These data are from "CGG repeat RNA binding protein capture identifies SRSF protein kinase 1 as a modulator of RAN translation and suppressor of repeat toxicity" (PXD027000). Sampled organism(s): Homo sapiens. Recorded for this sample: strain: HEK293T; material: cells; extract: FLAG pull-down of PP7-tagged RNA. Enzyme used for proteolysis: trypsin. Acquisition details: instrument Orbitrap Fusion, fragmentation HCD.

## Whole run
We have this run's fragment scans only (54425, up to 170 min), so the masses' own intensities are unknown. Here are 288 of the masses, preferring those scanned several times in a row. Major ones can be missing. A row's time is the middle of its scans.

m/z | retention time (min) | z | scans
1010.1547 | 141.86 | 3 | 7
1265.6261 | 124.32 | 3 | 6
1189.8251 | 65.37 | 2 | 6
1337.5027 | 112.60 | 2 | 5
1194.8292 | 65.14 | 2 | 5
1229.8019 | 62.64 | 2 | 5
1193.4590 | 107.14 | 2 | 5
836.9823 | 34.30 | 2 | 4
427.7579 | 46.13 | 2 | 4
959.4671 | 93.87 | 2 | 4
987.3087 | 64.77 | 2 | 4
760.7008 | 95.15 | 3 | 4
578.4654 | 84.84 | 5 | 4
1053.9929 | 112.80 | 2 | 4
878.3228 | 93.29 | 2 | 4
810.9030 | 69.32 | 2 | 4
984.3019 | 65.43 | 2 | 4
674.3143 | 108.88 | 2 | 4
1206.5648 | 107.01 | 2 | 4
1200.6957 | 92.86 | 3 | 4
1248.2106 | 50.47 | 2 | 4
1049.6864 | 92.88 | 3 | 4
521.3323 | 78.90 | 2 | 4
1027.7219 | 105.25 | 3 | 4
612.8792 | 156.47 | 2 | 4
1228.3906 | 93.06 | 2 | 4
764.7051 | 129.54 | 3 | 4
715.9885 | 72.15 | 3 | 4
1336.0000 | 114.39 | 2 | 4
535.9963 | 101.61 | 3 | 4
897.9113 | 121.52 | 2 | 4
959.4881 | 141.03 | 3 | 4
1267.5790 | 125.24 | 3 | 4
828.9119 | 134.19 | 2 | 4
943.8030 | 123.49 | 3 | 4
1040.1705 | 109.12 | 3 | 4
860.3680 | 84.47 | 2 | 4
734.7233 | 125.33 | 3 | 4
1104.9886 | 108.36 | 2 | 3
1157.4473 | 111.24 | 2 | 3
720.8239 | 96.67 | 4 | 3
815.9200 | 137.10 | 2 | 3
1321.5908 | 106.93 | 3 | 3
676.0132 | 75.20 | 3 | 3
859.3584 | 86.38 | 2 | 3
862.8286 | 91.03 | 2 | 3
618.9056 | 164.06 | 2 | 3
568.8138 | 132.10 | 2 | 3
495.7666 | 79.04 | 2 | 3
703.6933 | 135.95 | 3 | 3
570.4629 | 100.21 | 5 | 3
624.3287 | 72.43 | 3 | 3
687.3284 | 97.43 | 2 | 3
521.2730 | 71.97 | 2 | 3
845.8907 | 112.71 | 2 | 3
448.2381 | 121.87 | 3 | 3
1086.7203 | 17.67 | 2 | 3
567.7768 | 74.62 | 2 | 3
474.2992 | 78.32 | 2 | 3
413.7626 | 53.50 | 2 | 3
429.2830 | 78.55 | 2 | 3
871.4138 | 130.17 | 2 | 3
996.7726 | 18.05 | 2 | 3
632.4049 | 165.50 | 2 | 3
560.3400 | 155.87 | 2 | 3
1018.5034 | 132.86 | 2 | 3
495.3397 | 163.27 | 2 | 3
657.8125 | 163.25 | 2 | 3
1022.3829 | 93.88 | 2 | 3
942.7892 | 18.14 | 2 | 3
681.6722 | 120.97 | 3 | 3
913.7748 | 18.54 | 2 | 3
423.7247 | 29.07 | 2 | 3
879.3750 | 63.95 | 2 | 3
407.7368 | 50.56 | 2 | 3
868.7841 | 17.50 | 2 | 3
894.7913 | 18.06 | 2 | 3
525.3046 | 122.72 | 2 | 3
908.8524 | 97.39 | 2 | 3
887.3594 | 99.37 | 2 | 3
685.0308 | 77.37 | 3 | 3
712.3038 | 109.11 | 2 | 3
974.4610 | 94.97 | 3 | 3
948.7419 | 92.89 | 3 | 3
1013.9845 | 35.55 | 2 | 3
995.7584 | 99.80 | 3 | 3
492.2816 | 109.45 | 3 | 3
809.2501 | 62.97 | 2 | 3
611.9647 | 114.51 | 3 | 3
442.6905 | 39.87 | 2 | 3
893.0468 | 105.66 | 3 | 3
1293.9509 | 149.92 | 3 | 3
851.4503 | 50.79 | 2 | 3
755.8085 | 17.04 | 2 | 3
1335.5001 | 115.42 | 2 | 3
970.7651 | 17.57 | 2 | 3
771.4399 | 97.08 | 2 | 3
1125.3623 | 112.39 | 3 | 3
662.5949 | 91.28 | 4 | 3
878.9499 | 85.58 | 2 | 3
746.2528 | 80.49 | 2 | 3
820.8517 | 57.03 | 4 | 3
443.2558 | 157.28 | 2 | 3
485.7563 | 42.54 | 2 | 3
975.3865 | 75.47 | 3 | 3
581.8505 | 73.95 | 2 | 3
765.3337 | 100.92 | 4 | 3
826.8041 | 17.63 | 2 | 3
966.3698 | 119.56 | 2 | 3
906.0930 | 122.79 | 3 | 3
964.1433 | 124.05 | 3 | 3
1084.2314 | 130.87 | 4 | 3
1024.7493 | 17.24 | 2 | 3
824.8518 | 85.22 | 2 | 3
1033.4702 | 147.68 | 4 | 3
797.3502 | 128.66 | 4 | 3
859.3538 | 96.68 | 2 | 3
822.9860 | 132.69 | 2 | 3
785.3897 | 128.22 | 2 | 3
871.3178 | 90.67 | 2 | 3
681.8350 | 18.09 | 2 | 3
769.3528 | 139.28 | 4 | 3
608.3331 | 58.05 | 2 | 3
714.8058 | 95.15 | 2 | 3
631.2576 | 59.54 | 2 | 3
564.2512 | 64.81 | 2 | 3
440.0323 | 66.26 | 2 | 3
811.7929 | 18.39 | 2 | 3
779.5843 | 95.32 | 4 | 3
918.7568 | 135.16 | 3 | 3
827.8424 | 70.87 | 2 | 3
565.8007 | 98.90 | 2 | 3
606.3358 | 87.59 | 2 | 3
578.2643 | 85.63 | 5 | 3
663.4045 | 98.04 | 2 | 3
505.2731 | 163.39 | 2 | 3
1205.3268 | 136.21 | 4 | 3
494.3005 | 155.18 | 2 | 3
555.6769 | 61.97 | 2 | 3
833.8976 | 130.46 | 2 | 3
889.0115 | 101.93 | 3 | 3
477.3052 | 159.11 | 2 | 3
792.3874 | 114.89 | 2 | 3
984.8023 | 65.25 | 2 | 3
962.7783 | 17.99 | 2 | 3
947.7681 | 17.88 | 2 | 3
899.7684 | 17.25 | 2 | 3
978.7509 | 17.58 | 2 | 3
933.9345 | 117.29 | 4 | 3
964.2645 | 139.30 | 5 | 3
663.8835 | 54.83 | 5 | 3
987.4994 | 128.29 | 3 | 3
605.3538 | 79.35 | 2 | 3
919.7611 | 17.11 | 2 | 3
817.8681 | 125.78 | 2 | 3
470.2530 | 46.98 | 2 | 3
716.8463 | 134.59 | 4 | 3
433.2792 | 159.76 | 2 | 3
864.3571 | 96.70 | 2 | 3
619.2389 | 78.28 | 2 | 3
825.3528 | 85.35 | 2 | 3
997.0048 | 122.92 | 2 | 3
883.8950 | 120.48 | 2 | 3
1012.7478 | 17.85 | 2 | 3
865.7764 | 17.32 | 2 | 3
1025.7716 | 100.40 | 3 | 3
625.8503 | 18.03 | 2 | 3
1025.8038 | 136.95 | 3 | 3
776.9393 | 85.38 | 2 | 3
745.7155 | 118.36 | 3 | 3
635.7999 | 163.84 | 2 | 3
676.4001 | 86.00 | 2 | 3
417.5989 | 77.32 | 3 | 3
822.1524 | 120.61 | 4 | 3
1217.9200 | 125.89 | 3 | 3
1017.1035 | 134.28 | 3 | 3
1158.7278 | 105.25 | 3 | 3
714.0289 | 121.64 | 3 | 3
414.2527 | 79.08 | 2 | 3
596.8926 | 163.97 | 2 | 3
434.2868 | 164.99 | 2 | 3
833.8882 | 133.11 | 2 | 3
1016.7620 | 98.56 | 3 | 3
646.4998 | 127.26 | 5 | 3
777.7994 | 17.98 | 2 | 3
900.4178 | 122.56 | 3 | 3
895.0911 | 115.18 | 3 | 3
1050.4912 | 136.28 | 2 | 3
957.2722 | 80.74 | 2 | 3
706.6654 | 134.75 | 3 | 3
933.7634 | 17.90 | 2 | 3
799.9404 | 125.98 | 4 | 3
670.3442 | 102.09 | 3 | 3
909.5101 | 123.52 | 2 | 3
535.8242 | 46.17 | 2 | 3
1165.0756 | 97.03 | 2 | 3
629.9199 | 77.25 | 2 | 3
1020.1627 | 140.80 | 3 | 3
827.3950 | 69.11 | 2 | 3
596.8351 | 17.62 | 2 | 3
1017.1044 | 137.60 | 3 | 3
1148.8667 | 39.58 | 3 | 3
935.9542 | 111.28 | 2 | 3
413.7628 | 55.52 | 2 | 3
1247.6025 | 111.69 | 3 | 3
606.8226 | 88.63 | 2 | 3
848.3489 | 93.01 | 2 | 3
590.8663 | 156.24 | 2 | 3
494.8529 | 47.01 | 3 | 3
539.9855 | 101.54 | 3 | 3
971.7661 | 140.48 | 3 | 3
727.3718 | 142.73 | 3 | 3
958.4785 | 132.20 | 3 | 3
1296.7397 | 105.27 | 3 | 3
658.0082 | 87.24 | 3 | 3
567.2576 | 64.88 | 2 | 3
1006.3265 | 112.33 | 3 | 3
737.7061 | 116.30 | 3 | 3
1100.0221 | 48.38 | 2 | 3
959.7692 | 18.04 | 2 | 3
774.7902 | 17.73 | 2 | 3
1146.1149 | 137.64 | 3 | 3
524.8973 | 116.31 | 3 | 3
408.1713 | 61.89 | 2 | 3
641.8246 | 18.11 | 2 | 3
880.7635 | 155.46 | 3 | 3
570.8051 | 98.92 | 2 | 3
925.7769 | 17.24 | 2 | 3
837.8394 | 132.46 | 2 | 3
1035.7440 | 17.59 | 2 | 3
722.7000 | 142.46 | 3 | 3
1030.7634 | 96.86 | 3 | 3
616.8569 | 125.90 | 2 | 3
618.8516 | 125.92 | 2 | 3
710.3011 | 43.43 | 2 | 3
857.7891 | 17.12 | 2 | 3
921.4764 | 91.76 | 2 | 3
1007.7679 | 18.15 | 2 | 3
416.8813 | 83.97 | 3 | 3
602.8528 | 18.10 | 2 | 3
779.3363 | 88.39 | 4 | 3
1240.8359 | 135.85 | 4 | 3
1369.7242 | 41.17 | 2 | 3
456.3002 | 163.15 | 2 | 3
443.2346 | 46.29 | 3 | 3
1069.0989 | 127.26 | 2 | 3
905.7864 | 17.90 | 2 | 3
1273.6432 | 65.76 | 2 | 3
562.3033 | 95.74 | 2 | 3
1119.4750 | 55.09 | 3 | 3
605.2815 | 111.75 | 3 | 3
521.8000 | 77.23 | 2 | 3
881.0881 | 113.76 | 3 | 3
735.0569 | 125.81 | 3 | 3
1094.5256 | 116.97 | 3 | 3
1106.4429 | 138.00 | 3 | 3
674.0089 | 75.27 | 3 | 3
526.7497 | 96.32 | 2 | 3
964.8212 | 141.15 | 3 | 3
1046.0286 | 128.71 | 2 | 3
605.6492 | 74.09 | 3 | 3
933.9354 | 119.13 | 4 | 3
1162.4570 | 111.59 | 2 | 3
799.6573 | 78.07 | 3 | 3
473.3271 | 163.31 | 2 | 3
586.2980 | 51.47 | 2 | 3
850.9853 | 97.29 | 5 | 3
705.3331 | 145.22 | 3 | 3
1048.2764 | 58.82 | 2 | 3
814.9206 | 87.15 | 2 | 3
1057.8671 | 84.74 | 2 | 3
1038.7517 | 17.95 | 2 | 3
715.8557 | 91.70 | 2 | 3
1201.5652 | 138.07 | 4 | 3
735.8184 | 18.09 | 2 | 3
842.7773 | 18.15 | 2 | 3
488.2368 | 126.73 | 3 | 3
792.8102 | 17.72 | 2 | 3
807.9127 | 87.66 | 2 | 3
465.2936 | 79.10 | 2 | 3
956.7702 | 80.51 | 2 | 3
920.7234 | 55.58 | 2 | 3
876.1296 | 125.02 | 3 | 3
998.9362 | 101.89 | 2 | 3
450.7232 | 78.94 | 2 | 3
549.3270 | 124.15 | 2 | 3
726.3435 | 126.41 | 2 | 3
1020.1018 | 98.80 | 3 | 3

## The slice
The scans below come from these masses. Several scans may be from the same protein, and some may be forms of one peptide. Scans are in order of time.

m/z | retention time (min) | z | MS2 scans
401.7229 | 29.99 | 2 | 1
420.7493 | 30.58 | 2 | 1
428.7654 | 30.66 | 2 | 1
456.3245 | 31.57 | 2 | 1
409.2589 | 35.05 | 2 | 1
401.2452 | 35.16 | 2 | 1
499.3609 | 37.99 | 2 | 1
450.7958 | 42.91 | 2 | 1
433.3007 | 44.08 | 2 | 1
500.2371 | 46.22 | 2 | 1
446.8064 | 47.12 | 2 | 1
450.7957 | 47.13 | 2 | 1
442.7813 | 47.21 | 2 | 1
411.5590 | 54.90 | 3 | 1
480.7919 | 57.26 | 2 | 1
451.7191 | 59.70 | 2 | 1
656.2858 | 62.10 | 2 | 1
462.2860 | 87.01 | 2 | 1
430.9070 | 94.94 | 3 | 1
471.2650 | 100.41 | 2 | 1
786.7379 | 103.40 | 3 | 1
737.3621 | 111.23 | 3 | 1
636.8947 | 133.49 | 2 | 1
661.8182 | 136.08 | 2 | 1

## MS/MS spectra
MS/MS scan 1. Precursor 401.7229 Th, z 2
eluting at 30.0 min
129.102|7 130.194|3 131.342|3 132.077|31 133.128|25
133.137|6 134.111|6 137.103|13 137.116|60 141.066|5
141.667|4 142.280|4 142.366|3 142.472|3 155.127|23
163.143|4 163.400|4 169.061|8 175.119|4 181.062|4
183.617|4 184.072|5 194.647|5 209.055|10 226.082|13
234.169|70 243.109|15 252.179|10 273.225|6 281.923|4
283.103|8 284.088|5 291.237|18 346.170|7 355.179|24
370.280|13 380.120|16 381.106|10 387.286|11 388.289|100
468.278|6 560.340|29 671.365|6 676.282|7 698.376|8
Best candidate: NQGDPK(+8)K(+8) (99%)
Source protein: Nucleolin (NCL, P19338)
Fragment annotation: 137.116 -> y_1-H2O, 155.127 -> y_1, 226.082 -> b_2-NH3, 243.109 -> b_2, 273.225 -> y_2-H2O, 283.103 -> b_3-NH3, 291.237 -> y_2, 370.280 -> y_3-H2O, 388.289 -> y_3, 560.340 -> y_5, 671.365 -> y_6-NH3

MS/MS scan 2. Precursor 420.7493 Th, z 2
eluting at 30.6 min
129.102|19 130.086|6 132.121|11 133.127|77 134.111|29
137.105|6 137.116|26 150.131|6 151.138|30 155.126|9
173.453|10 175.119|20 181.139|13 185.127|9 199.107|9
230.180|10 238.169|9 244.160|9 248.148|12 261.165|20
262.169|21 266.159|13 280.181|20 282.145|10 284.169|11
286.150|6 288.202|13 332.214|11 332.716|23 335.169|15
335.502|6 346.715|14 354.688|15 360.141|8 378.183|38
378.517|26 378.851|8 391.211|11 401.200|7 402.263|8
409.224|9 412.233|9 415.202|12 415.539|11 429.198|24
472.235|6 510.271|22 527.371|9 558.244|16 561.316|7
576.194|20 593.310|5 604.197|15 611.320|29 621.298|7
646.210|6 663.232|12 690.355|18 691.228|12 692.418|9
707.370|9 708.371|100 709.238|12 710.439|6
Best candidate: K(+4)PTTEEK(+4) (99%)
Source protein: Large ribosomal subunit protein uL4 (RPL4, P36578)
Fragment annotation: 133.127 -> y_1-H2O, 134.111 -> y_1-NH3, 151.138 -> y_1, 230.180 -> b_2, 262.169 -> y_2-H2O, 280.181 -> y_2, 354.688 -> y_6++, 360.141 -> internal TEE, 391.211 -> y_3-H2O, 409.224 -> y_3, 412.233 -> precursor-NH3++, 429.198 -> internal PTTE, 510.271 -> y_4, 558.244 -> internal PTTEE, 561.316 -> b_5, 593.310 -> y_5-H2O, 611.320 -> y_5, 690.355 -> b_6, 708.371 -> y_6

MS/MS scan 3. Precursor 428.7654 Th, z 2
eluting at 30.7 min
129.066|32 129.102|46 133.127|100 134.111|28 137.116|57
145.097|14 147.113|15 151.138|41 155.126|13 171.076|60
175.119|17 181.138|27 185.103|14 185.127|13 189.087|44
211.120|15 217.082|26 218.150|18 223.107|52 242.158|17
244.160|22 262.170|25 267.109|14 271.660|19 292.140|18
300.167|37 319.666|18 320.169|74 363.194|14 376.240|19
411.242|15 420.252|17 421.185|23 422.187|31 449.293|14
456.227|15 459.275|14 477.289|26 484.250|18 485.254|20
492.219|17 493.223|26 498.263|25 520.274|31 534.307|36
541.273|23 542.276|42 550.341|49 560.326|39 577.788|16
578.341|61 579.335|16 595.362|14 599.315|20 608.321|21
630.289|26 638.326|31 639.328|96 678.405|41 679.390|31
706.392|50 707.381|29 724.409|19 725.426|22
Best candidate: R(+6)VNTTQK(+4) (99%)
Source protein: Large ribosomal subunit protein uL4 (RPL4, P36578)
Fragment annotation: 133.127 -> y_1-H2O, 134.111 -> y_1-NH3, 151.138 -> y_1, 262.170 -> y_2-NH3, 376.240 -> b_3, 420.252 -> precursor-NH3++, 449.293 -> a_4, 459.275 -> b_4-H2O, 477.289 -> b_4, 550.341 -> a_5, 560.326 -> b_5-H2O, 578.341 -> b_5, 678.405 -> a_6, 706.392 -> b_6

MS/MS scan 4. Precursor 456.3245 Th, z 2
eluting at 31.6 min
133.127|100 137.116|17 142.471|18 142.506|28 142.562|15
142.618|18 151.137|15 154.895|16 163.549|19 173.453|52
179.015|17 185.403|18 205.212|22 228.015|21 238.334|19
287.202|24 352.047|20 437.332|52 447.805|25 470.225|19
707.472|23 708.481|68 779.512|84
Best candidate: K(+4)AAVTPGK(+4)K(+4) (99%)
Source protein: Nucleolin (NCL, P19338)
Fragment annotation: 133.127 -> y_1-H2O, 151.137 -> y_1, 287.202 -> internal PGK(+4), 437.332 -> y_4, 447.805 -> precursor-NH3++, 708.481 -> y_7, 779.512 -> y_8

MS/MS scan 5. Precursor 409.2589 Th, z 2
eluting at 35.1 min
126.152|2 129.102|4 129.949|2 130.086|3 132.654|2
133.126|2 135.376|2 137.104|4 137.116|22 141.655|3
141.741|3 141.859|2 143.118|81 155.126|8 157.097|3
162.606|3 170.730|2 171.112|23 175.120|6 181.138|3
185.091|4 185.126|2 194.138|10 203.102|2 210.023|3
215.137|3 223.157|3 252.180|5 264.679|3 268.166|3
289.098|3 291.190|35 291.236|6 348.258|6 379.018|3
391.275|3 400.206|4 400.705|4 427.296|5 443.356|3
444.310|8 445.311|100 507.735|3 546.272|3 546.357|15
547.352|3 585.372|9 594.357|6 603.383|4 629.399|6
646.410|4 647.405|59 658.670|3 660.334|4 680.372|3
Best candidate: AVTTPGK(+8)K(+8) (99%)
Source protein: Nucleolin (NCL, P19338)
Fragment annotation: 137.116 -> y_1-H2O, 143.118 -> a_2, 155.126 -> y_1, 171.112 -> b_2, 185.091 -> internal TT-H2O, 194.138 -> internal GK(+8), 203.102 -> internal TT, 223.157 -> y_4++, 264.679 -> y_5-H2O++, 291.190 -> internal PGK(+8), 291.236 -> y_2, 348.258 -> y_3, 427.296 -> y_4-H2O, 445.311 -> y_4, 546.357 -> y_5, 629.399 -> y_6-H2O, 647.405 -> y_6

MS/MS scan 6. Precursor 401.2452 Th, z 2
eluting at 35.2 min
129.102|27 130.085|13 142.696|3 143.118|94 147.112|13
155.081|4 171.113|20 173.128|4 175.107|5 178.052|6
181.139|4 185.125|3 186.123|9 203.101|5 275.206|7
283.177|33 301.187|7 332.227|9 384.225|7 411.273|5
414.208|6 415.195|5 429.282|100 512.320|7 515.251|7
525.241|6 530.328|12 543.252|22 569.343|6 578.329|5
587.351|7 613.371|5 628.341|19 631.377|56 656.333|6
Relative to scan 5, the neutral mass is about 16.03 Da lighter. Recurring here: scan 5's b_2. Shifted by that mass: that scan's y_2 to 275.206, y_3 to 332.227, y_4 to 429.282, y_5 to 530.328, y_6 to 631.377.
Best candidate: AVTTPGKK (99%)
Source protein: Nucleolin (NCL, P19338)
Fragment annotation: 129.102 -> y_1-H2O, 130.085 -> y_1-NH3, 143.118 -> a_2, 147.112 -> y_1, 155.081 -> internal PG, 171.113 -> b_2, 175.107 -> internal TT-CO, 186.123 -> internal GK, 203.101 -> internal TT, 275.206 -> y_2, 283.177 -> internal PGK, 332.227 -> y_3, 384.225 -> internal TPGK, 411.273 -> y_4-H2O, 429.282 -> y_4, 512.320 -> y_5-H2O, 530.328 -> y_5, 613.371 -> y_6-H2O, 631.377 -> y_6

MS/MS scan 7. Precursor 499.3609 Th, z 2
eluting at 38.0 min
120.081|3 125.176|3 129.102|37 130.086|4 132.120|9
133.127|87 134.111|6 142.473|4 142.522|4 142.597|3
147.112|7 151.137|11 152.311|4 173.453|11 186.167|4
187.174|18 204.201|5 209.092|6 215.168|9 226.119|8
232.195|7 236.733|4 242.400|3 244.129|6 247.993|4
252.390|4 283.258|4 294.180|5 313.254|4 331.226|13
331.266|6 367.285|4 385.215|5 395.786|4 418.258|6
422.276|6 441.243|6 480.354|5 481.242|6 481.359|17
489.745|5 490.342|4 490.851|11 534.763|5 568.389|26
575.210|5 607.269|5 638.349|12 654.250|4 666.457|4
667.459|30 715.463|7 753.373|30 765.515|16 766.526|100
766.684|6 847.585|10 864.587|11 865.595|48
Best candidate: K(+4)VVVSPTK(+4)K(+4) (99%)
Source protein: Nucleolin (NCL, P19338)
Fragment annotation: 133.127 -> y_1-H2O, 134.111 -> y_1-NH3, 151.137 -> y_1, 204.201 -> a_2, 215.168 -> b_2-NH3, 232.195 -> b_2, 283.258 -> y_2, 313.254 -> b_3-H2O, 331.226 -> internal PTK(+4), 331.266 -> b_3, 418.258 -> internal SPTK(+4), 481.359 -> y_4, 490.851 -> precursor-NH3++, 568.389 -> y_5, 667.459 -> y_6, 715.463 -> b_7, 766.526 -> y_7, 847.585 -> b_8, 865.595 -> y_8

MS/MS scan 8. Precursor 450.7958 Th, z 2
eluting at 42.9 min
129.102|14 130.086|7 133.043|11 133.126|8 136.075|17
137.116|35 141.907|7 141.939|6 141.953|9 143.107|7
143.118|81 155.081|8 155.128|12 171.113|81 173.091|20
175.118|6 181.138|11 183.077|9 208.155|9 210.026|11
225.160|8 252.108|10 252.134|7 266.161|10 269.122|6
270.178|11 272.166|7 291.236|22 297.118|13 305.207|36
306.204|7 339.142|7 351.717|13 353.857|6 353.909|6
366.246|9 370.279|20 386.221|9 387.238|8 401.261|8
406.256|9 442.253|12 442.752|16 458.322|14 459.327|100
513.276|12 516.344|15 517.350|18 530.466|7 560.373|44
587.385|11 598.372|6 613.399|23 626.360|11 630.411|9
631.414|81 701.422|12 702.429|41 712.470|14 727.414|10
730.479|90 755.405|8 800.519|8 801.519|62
Best candidate: VAVATPAK(+8)K(+8) (99%)
Source protein: Nucleolin (NCL, P19338)
Fragment annotation: 137.116 -> y_1-H2O, 143.118 -> a_2, 155.081 -> internal AT-H2O, 155.128 -> y_1, 171.113 -> b_2, 173.091 -> internal AT, 208.155 -> internal AK(+8), 270.178 -> b_3, 291.236 -> y_2, 305.207 -> internal PAK(+8), 401.261 -> y_8++, 406.256 -> internal TPAK(+8), 459.327 -> y_4, 560.373 -> y_5, 613.399 -> y_6-H2O, 631.414 -> y_6, 712.470 -> y_7-H2O, 730.479 -> y_7, 801.519 -> y_8

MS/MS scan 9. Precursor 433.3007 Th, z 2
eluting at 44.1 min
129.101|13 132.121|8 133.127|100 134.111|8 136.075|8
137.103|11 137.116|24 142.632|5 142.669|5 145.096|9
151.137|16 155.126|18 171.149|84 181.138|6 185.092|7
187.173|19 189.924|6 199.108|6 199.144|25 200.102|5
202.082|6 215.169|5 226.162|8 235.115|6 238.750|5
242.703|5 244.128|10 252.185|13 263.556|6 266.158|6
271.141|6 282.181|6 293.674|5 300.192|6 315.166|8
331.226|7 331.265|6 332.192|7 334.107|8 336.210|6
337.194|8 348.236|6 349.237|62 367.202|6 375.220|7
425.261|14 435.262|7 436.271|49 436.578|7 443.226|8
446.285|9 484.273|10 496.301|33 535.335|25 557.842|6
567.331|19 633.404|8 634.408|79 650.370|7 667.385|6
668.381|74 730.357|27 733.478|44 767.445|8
Against scan 7, this peptide measures about 132.12 Da lighter. The peaks in common include that scan's b_3 and y_1. Moved by the same mass: that scan's y_4 to 349.237 (y_3 here), y_5 to 436.271 (y_4 here), y_6 to 535.335 (y_5 here), y_7 to 634.408 (y_6 here), y_8 to 733.478 (y_7 here).
Best candidate: K(+4)VVVSPTK(+4) (99%)
Source protein: Nucleolin (NCL, P19338)
Fragment annotation: 133.127 -> y_1-H2O, 134.111 -> y_1-NH3, 151.137 -> y_1, 215.169 -> b_2-NH3, 252.185 -> y_2, 331.226 -> y_3-H2O, 331.265 -> b_3, 349.237 -> y_3, 436.271 -> y_4, 535.335 -> y_5, 634.408 -> y_6, 733.478 -> y_7

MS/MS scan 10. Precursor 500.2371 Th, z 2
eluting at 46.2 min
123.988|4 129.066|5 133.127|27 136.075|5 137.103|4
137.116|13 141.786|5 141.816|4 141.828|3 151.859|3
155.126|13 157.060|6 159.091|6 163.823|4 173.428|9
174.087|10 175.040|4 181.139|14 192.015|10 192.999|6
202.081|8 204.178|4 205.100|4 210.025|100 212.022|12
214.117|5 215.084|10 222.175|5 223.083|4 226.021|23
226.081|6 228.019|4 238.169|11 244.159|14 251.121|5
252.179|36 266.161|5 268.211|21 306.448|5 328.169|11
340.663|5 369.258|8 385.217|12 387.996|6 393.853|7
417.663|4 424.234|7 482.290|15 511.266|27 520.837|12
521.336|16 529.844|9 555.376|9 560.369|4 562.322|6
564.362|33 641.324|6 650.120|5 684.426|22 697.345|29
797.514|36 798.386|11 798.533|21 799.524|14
Best candidate: NSTWSGESK(+4) (85%)
Source protein: Nucleolin (NCL, P19338)
Fragment annotation: 133.127 -> y_1-H2O, 159.091 -> imm(W), 174.087 -> a_2, 202.081 -> b_2, 238.169 -> y_2, 340.663 -> y_6-NH3++, 424.234 -> y_4, 511.266 -> y_5, 697.345 -> y_6, 798.386 -> y_7

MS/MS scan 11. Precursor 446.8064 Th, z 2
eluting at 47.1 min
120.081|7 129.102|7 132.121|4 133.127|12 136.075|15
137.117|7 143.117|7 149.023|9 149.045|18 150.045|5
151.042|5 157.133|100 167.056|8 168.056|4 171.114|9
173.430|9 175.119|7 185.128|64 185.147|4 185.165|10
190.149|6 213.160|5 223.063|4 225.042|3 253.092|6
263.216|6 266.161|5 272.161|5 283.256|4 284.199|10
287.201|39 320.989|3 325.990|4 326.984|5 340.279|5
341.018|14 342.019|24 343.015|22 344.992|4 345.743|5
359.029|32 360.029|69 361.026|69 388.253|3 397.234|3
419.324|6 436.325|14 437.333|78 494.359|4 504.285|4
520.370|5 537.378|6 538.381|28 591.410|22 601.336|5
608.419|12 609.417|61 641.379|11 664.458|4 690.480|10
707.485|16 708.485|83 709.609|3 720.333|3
Best candidate: ALVATPGK(+4)K(+4) (99%)
Source protein: Nucleolin (NCL, P19338)
Fragment annotation: 133.127 -> y_1-H2O, 143.117 -> internal VA-CO, 157.133 -> a_2, 171.114 -> internal VA, 185.128 -> b_2, 185.165 -> internal LV-CO, 190.149 -> internal GK(+4), 213.160 -> internal LV, 272.161 -> internal VAT, 283.256 -> y_2, 284.199 -> b_3, 287.201 -> internal PGK(+4), 340.279 -> y_3, 345.743 -> y_7-H2O++, 419.324 -> y_4-H2O, 437.333 -> y_4, 520.370 -> y_5-H2O, 538.381 -> y_5, 591.410 -> y_6-H2O, 609.417 -> y_6, 690.480 -> y_7-H2O, 708.485 -> y_7

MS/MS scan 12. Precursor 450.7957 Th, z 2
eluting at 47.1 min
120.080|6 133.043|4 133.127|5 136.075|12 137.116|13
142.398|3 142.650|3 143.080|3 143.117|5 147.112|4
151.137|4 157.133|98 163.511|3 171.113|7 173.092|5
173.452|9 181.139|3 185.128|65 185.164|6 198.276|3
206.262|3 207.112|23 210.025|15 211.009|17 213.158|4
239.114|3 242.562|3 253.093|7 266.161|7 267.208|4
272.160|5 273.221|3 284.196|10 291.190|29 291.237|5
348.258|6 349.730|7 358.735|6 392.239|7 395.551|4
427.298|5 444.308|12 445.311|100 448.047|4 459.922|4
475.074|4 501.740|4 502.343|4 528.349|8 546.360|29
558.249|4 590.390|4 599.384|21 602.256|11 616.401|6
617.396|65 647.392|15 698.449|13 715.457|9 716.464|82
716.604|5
Compared with scan 11, the neutral mass is about 7.98 Da heavier. Recurring here: scan 11's b_2 and b_3. Shifted by that mass: that scan's y_2 to 291.237, y_3 to 348.258, y_4 to 445.311, y_5 to 546.360, y_6 to 617.396.
Best candidate: ALVATPGK(+8)K(+8) (99%)
Source protein: Nucleolin (NCL, P19338)
Fragment annotation: 137.116 -> y_1-H2O, 143.117 -> internal VA-CO, 157.133 -> a_2, 171.113 -> internal VA, 173.092 -> internal AT, 185.128 -> b_2, 185.164 -> internal LV-CO, 213.158 -> internal LV, 272.160 -> internal VAT, 284.196 -> b_3, 291.190 -> internal PGK(+8), 291.237 -> y_2, 348.258 -> y_3, 349.730 -> y_7-H2O++, 358.735 -> y_7++, 392.239 -> internal TPGK(+8), 427.298 -> y_4-H2O, 445.311 -> y_4, 528.349 -> y_5-H2O, 546.360 -> y_5, 599.384 -> y_6-H2O, 617.396 -> y_6, 698.449 -> y_7-H2O, 716.464 -> y_7

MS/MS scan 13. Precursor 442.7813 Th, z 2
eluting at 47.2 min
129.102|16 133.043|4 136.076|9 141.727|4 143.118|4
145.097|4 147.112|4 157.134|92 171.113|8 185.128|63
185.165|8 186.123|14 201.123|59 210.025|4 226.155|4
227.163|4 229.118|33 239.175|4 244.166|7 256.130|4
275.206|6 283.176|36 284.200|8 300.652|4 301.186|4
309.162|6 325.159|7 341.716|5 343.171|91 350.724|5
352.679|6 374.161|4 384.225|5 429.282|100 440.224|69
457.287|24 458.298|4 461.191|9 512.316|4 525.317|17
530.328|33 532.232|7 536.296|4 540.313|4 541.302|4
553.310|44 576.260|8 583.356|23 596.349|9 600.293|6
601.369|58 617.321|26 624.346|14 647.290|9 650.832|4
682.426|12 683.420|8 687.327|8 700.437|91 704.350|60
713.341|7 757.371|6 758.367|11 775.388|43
Against scan 11, the neutral mass is about 8.05 Da lighter. Shared peaks include that scan's b_2 and b_3. Moved by the same mass: scan 11's y_2 to 275.206, y_4 to 429.282, y_5 to 530.328, y_6 to 601.369, y_7 to 700.437.
Best candidate: ALVATPGKK (99%)
Source protein: Nucleolin (NCL, P19338)
Fragment annotation: 129.102 -> y_1-H2O, 143.118 -> internal VA-CO, 147.112 -> y_1, 157.134 -> a_2, 171.113 -> internal VA, 185.128 -> b_2, 186.123 -> internal GK, 256.130 -> internal TPG, 275.206 -> y_2, 283.176 -> internal PGK, 284.200 -> b_3, 301.186 -> y_6++, 341.716 -> y_7-H2O++, 350.724 -> y_7++, 384.225 -> internal TPGK, 429.282 -> y_4, 512.316 -> y_5-H2O, 530.328 -> y_5, 583.356 -> y_6-H2O, 601.369 -> y_6, 682.426 -> y_7-H2O, 683.420 -> y_7-NH3, 700.437 -> y_7

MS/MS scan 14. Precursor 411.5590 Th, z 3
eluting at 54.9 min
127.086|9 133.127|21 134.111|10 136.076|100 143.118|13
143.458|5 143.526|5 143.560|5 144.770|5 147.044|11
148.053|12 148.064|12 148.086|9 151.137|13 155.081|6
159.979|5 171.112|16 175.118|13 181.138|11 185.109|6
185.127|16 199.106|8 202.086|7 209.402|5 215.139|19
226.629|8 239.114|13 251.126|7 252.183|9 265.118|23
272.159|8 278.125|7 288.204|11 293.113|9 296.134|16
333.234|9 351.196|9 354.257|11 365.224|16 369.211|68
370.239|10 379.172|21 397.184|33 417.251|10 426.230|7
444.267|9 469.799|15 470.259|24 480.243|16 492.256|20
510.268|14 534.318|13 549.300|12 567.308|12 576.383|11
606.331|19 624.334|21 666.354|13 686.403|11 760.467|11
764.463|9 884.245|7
Best candidate: SAHTLVGPTPSR(+10) (99%)
Source protein: Isoform 3 of Treacle protein (TCOF1, Q13428-3)
Fragment annotation: 185.109 -> y_3++, 185.127 -> y_1, 226.629 -> y_4-H2O++, 272.159 -> y_2, 278.125 -> b_3-H2O, 296.134 -> b_3, 351.196 -> y_3-H2O, 369.211 -> y_3, 379.172 -> b_4-H2O, 397.184 -> b_4, 470.259 -> y_4, 492.256 -> b_5-H2O, 510.268 -> b_5, 549.300 -> y_5-H2O, 567.308 -> y_5, 624.334 -> y_6, 666.354 -> b_7

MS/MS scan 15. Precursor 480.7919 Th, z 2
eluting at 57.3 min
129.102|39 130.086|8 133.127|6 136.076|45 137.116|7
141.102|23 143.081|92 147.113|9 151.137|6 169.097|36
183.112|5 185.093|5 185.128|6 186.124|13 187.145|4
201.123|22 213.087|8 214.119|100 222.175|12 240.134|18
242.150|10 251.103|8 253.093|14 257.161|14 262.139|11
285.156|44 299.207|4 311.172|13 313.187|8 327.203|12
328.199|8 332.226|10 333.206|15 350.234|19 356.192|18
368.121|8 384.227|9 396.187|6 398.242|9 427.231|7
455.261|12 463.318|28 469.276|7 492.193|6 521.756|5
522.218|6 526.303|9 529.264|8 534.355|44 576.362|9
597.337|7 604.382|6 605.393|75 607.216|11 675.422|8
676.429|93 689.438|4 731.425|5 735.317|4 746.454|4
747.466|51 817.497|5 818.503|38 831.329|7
Best candidate: AAAAAAALQAK(+4) (99%)
Source protein: Large ribosomal subunit protein uL4 (RPL4, P36578)
Fragment annotation: 133.127 -> y_1-H2O, 143.081 -> b_2, 151.137 -> y_1, 185.128 -> internal AL, 186.124 -> a_3, 214.119 -> b_3, 222.175 -> y_2, 242.150 -> internal LQ, 257.161 -> a_4, 285.156 -> b_4, 313.187 -> internal ALQ, 327.203 -> internal AAAL, 328.199 -> a_5, 332.226 -> y_3-H2O, 333.206 -> y_3-NH3, 350.234 -> y_3, 356.192 -> b_5, 384.227 -> internal AALQ, 427.231 -> b_6, 463.318 -> y_4, 534.355 -> y_5, 605.393 -> y_6, 676.429 -> y_7, 747.466 -> y_8, 818.503 -> y_9

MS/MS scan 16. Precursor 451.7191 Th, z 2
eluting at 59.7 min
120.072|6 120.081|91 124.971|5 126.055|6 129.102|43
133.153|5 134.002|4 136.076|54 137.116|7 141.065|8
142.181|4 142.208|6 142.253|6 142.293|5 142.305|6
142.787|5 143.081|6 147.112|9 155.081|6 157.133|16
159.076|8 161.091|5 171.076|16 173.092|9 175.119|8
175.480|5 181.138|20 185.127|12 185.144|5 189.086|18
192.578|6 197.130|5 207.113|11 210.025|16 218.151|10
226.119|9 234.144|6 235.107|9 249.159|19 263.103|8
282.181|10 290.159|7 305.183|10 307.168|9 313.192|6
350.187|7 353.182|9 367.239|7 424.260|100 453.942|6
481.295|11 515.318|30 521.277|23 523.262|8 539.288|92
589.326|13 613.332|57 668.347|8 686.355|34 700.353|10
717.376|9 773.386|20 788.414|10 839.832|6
Best candidate: ESFDGSVR(+6) (99%)
Source protein: Nucleolin (NCL, P19338)
Fragment annotation: 120.081 -> imm(F), 181.138 -> y_1, 189.086 -> a_2, 207.113 -> internal SF-CO, 235.107 -> internal SF, 263.103 -> internal FD, 367.239 -> y_3, 424.260 -> y_4, 521.277 -> y_5-H2O, 539.288 -> y_5, 668.347 -> y_6-H2O, 686.355 -> y_6, 773.386 -> y_7

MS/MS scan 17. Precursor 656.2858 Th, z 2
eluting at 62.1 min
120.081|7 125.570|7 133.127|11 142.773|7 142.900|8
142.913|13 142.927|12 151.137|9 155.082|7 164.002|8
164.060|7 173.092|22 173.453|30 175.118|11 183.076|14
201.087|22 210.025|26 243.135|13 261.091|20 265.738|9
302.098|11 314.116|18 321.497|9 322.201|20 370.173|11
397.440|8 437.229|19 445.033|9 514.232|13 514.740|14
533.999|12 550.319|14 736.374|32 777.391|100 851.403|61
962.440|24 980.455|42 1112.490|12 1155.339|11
Best candidate: EAMEDGEIDGNK(+4) (99%)
Source protein: Nucleolin (NCL, P19338)
Fragment annotation: 133.127 -> y_1-H2O, 151.137 -> y_1, 173.092 -> a_2, 183.076 -> b_2-H2O, 201.087 -> b_2, 243.135 -> internal EI, 261.091 -> internal ME, 302.098 -> internal EDG, 314.116 -> b_3-H2O, 322.201 -> y_3, 437.229 -> y_4, 550.319 -> y_5, 736.374 -> y_7, 851.403 -> y_8, 962.440 -> y_9-H2O, 980.455 -> y_9

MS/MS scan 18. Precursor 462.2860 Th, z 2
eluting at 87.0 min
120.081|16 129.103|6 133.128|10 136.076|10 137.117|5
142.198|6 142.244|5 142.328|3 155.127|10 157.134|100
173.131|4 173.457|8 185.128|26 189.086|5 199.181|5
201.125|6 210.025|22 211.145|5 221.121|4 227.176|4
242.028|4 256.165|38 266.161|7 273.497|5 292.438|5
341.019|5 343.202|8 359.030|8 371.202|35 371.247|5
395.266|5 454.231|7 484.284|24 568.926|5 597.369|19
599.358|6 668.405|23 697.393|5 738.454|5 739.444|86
Best candidate: AIAALISEK(+8) (99%)
Source protein: DnaJ homolog subfamily C member 10 (DNAJC10, Q8IXB1)
Fragment annotation: 137.117 -> y_1-H2O, 155.127 -> y_1, 157.134 -> a_2, 185.128 -> b_2, 199.181 -> internal LI-CO, 201.125 -> internal IS, 227.176 -> internal LI, 256.165 -> b_3, 266.161 -> y_2-H2O, 371.202 -> y_3, 484.284 -> y_4, 597.369 -> y_5, 668.405 -> y_6, 739.444 -> y_7

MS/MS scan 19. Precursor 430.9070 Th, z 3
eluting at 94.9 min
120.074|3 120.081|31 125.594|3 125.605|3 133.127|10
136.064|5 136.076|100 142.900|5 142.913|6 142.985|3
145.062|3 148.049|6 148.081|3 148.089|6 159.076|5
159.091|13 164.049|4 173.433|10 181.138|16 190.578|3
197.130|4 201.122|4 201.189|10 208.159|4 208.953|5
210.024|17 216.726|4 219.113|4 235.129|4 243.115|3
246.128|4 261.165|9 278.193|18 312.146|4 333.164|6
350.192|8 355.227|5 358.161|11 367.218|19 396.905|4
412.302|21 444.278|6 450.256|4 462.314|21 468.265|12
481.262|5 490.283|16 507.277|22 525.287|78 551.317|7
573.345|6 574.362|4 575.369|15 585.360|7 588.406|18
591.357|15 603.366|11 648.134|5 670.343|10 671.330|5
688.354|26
Best candidate: K(+4)LDELYGTWR(+6) (99%)
Source protein: Large ribosomal subunit protein uL4 (RPL4, P36578)
Fragment annotation: 136.076 -> imm(Y), 159.076 -> internal GT, 159.091 -> imm(W), 181.138 -> y_1, 350.192 -> y_2-NH3, 358.161 -> internal LDE, 367.218 -> y_2, 450.256 -> y_3-H2O, 468.265 -> y_3, 490.283 -> b_4, 507.277 -> y_4-H2O, 525.287 -> y_4, 575.369 -> a_5, 585.360 -> b_5-H2O, 603.366 -> b_5, 670.343 -> y_5-H2O, 671.330 -> y_5-NH3, 688.354 -> y_5

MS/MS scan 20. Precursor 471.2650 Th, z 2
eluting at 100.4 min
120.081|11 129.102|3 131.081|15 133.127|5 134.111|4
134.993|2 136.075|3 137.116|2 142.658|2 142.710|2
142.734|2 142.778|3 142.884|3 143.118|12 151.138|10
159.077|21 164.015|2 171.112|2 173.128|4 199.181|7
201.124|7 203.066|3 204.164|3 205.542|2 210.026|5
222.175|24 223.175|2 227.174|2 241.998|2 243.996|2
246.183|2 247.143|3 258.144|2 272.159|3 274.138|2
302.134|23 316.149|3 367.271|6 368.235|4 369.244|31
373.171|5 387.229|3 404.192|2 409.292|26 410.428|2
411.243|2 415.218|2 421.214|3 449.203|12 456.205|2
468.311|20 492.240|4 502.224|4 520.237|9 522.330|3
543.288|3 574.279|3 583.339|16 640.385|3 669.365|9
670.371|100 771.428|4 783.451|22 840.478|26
Best candidate: TGISDVFAK(+4) (99%)
Source protein: Nucleolin (NCL, P19338)
Fragment annotation: 120.081 -> imm(F), 131.081 -> a_2, 133.127 -> y_1-H2O, 134.111 -> y_1-NH3, 143.118 -> internal GI-CO, 151.138 -> y_1, 159.077 -> b_2, 171.112 -> internal GI, 173.128 -> internal IS-CO, 201.124 -> internal IS, 203.066 -> internal SD, 204.164 -> y_2-H2O, 222.175 -> y_2, 223.175 -> y_2 isotope, 247.143 -> internal VF, 258.144 -> internal GIS, 272.159 -> b_3, 302.134 -> internal SDV, 316.149 -> internal ISD, 369.244 -> y_3, 373.171 -> internal GISD, 415.218 -> internal ISDV, 449.203 -> internal SDVF, 456.205 -> b_5-H2O, 468.311 -> y_4, 583.339 -> y_5, 670.371 -> y_6, 783.451 -> y_7, 840.478 -> y_8

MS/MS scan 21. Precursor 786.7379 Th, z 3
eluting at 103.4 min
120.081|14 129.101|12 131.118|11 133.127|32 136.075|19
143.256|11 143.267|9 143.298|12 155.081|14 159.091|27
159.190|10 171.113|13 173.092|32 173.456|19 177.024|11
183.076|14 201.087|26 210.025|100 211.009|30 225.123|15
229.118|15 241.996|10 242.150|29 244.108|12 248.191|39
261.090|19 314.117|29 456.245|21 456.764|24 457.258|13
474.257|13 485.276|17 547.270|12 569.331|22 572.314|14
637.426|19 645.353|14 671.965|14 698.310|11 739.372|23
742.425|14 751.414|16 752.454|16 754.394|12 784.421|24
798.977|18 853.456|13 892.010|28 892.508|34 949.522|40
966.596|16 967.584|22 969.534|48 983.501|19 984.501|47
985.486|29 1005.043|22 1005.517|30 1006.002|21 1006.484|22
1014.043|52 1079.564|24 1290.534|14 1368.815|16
Best candidate: EAMEDGEIDGNK(+4)VTLDWAK(+4)PK(+4) (99%)
Source protein: Nucleolin (NCL, P19338)
Fragment annotation: 133.127 -> y_1-H2O, 159.091 -> imm(W), 173.092 -> a_2, 183.076 -> b_2-H2O, 201.087 -> b_2, 248.191 -> y_2, 314.117 -> b_3-H2O, 637.426 -> y_5, 752.454 -> y_6, 798.977 -> y_14++, 892.010 -> y_16++, 892.508 -> y_16++ isotope, 949.522 -> y_17++, 1005.043 -> y_18-H2O++, 1014.043 -> y_18++, 1079.564 -> y_19++

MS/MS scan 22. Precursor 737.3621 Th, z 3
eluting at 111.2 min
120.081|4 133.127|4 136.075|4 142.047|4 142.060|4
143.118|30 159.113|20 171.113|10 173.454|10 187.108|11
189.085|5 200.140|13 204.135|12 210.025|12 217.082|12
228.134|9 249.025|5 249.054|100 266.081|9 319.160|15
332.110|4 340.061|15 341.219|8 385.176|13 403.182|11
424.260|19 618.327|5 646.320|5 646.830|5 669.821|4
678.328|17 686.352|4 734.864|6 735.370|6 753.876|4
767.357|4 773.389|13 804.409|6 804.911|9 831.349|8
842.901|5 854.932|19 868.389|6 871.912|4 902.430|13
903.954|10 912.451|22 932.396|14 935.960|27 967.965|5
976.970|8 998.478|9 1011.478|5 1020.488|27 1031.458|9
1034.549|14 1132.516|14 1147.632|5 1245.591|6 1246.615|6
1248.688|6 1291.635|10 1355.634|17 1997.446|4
Relative to scan 16, the neutral mass is about 1307.64 Da heavier. The peaks in common include that scan's y_4, y_6 and y_7.
Best candidate: GLSEDTTEETLK(+4)ESFDGSVR(+6) (99%)
Source protein: Nucleolin (NCL, P19338)
Fragment annotation: 120.081 -> imm(F), 143.118 -> a_2, 171.113 -> b_2, 332.110 -> internal SED, 424.260 -> y_4, 646.320 -> b_12-NH3++, 686.352 -> y_6, 773.389 -> y_7, 804.409 -> y_14++, 804.911 -> y_14++ isotope, 854.932 -> y_15++, 902.430 -> y_8, 912.451 -> y_16++, 967.965 -> y_17-H2O++, 976.970 -> y_17++, 1011.478 -> y_18-H2O++, 1020.488 -> y_18++, 1034.549 -> y_9, 1147.632 -> y_10, 1248.688 -> y_11

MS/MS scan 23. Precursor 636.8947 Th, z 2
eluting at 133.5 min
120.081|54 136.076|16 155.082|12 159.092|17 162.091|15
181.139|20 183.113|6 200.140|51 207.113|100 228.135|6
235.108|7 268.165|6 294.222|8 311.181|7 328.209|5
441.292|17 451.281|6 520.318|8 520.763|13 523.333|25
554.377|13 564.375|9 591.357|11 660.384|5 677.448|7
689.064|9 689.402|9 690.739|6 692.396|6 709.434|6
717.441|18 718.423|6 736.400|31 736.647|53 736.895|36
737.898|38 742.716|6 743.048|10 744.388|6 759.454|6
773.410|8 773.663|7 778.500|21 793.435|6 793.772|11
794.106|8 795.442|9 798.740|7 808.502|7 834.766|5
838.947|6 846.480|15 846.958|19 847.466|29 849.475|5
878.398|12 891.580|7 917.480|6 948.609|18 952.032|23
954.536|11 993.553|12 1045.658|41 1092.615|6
Best candidate: NIPGITLLNVSK(+4) (99%)
Source protein: Large ribosomal subunit protein uL4 (RPL4, P36578)
Fragment annotation: 200.140 -> a_2, 228.135 -> b_2, 268.165 -> internal IPG, 451.281 -> y_4, 523.333 -> y_10++, 564.375 -> y_5, 677.448 -> y_6, 692.396 -> b_7-NH3, 709.434 -> b_7, 778.500 -> y_7, 891.580 -> y_8, 948.609 -> y_9, 1045.658 -> y_10

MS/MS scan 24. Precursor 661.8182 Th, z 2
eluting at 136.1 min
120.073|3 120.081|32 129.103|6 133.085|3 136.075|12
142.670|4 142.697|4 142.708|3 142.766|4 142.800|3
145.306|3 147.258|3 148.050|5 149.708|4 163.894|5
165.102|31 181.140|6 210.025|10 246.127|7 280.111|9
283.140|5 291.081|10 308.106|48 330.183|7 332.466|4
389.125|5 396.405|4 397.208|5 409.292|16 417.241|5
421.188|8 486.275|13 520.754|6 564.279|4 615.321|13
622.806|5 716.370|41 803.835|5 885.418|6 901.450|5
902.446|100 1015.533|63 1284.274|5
Best candidate: FC(cam)IWTESAFR(+6) (99%)
Source protein: Large ribosomal subunit protein uL4 (RPL4, P36578)
Fragment annotation: 120.081 -> imm(F), 181.140 -> y_1, 280.111 -> a_2, 308.106 -> b_2, 421.188 -> b_3, 486.275 -> y_4, 615.321 -> y_5, 716.370 -> y_6, 885.418 -> y_7-NH3, 902.446 -> y_7, 1015.533 -> y_8

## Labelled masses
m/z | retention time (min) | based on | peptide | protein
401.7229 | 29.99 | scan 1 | NQGDPK(+8)K(+8) | NCL
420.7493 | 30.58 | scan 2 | K(+4)PTTEEK(+4) | RPL4
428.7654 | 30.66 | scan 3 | R(+6)VNTTQK(+4) | RPL4
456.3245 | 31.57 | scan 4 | K(+4)AAVTPGK(+4)K(+4) | NCL
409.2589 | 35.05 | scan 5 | AVTTPGK(+8)K(+8) | NCL
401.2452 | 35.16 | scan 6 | AVTTPGKK | NCL
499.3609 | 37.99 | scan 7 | K(+4)VVVSPTK(+4)K(+4) | NCL
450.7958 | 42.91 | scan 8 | VAVATPAK(+8)K(+8) | NCL
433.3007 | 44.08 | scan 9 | K(+4)VVVSPTK(+4) | NCL
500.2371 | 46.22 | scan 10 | NSTWSGESK(+4) | NCL
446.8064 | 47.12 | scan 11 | ALVATPGK(+4)K(+4) | NCL
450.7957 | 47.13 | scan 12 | ALVATPGK(+8)K(+8) | NCL
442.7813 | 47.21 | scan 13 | ALVATPGKK | NCL
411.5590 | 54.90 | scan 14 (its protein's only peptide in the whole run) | SAHTLVGPTPSR(+10) | TCOF1 (rests on one peptide)
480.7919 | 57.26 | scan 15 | AAAAAAALQAK(+4) | RPL4
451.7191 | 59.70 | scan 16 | ESFDGSVR(+6) | NCL
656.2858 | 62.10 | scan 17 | EAMEDGEIDGNK(+4) | NCL
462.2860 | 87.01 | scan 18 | AIAALISEK(+8) | DNAJC10
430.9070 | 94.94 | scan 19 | K(+4)LDELYGTWR(+6) | RPL4
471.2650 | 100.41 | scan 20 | TGISDVFAK(+4) | NCL
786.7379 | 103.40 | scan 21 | EAMEDGEIDGNK(+4)VTLDWAK(+4)PK(+4) | NCL
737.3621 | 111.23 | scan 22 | GLSEDTTEETLK(+4)ESFDGSVR(+6) | NCL
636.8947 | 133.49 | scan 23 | NIPGITLLNVSK(+4) | RPL4
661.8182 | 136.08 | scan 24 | FC(cam)IWTESAFR(+6) | RPL4

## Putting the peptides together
- Scans 1, 4, 5, 6, 7, 8, 9, 10, 11, 12, 13, 16, 17, 20, 21 and 22: 13 peptides of Nucleolin (NCL, P19338). These scans cover residues 10-16, 63-88, 103-110, 117-125, 325-333, 478-486, 578-597 and 628-648 of its 710 residues.
- Scans 2, 3, 15, 19, 23 and 24: 6 peptides of Large ribosomal subunit protein uL4 (RPL4, P36578). These scans cover residues 114-120, 223-234, 249-268, 354-364 and 417-423 of its 427 residues.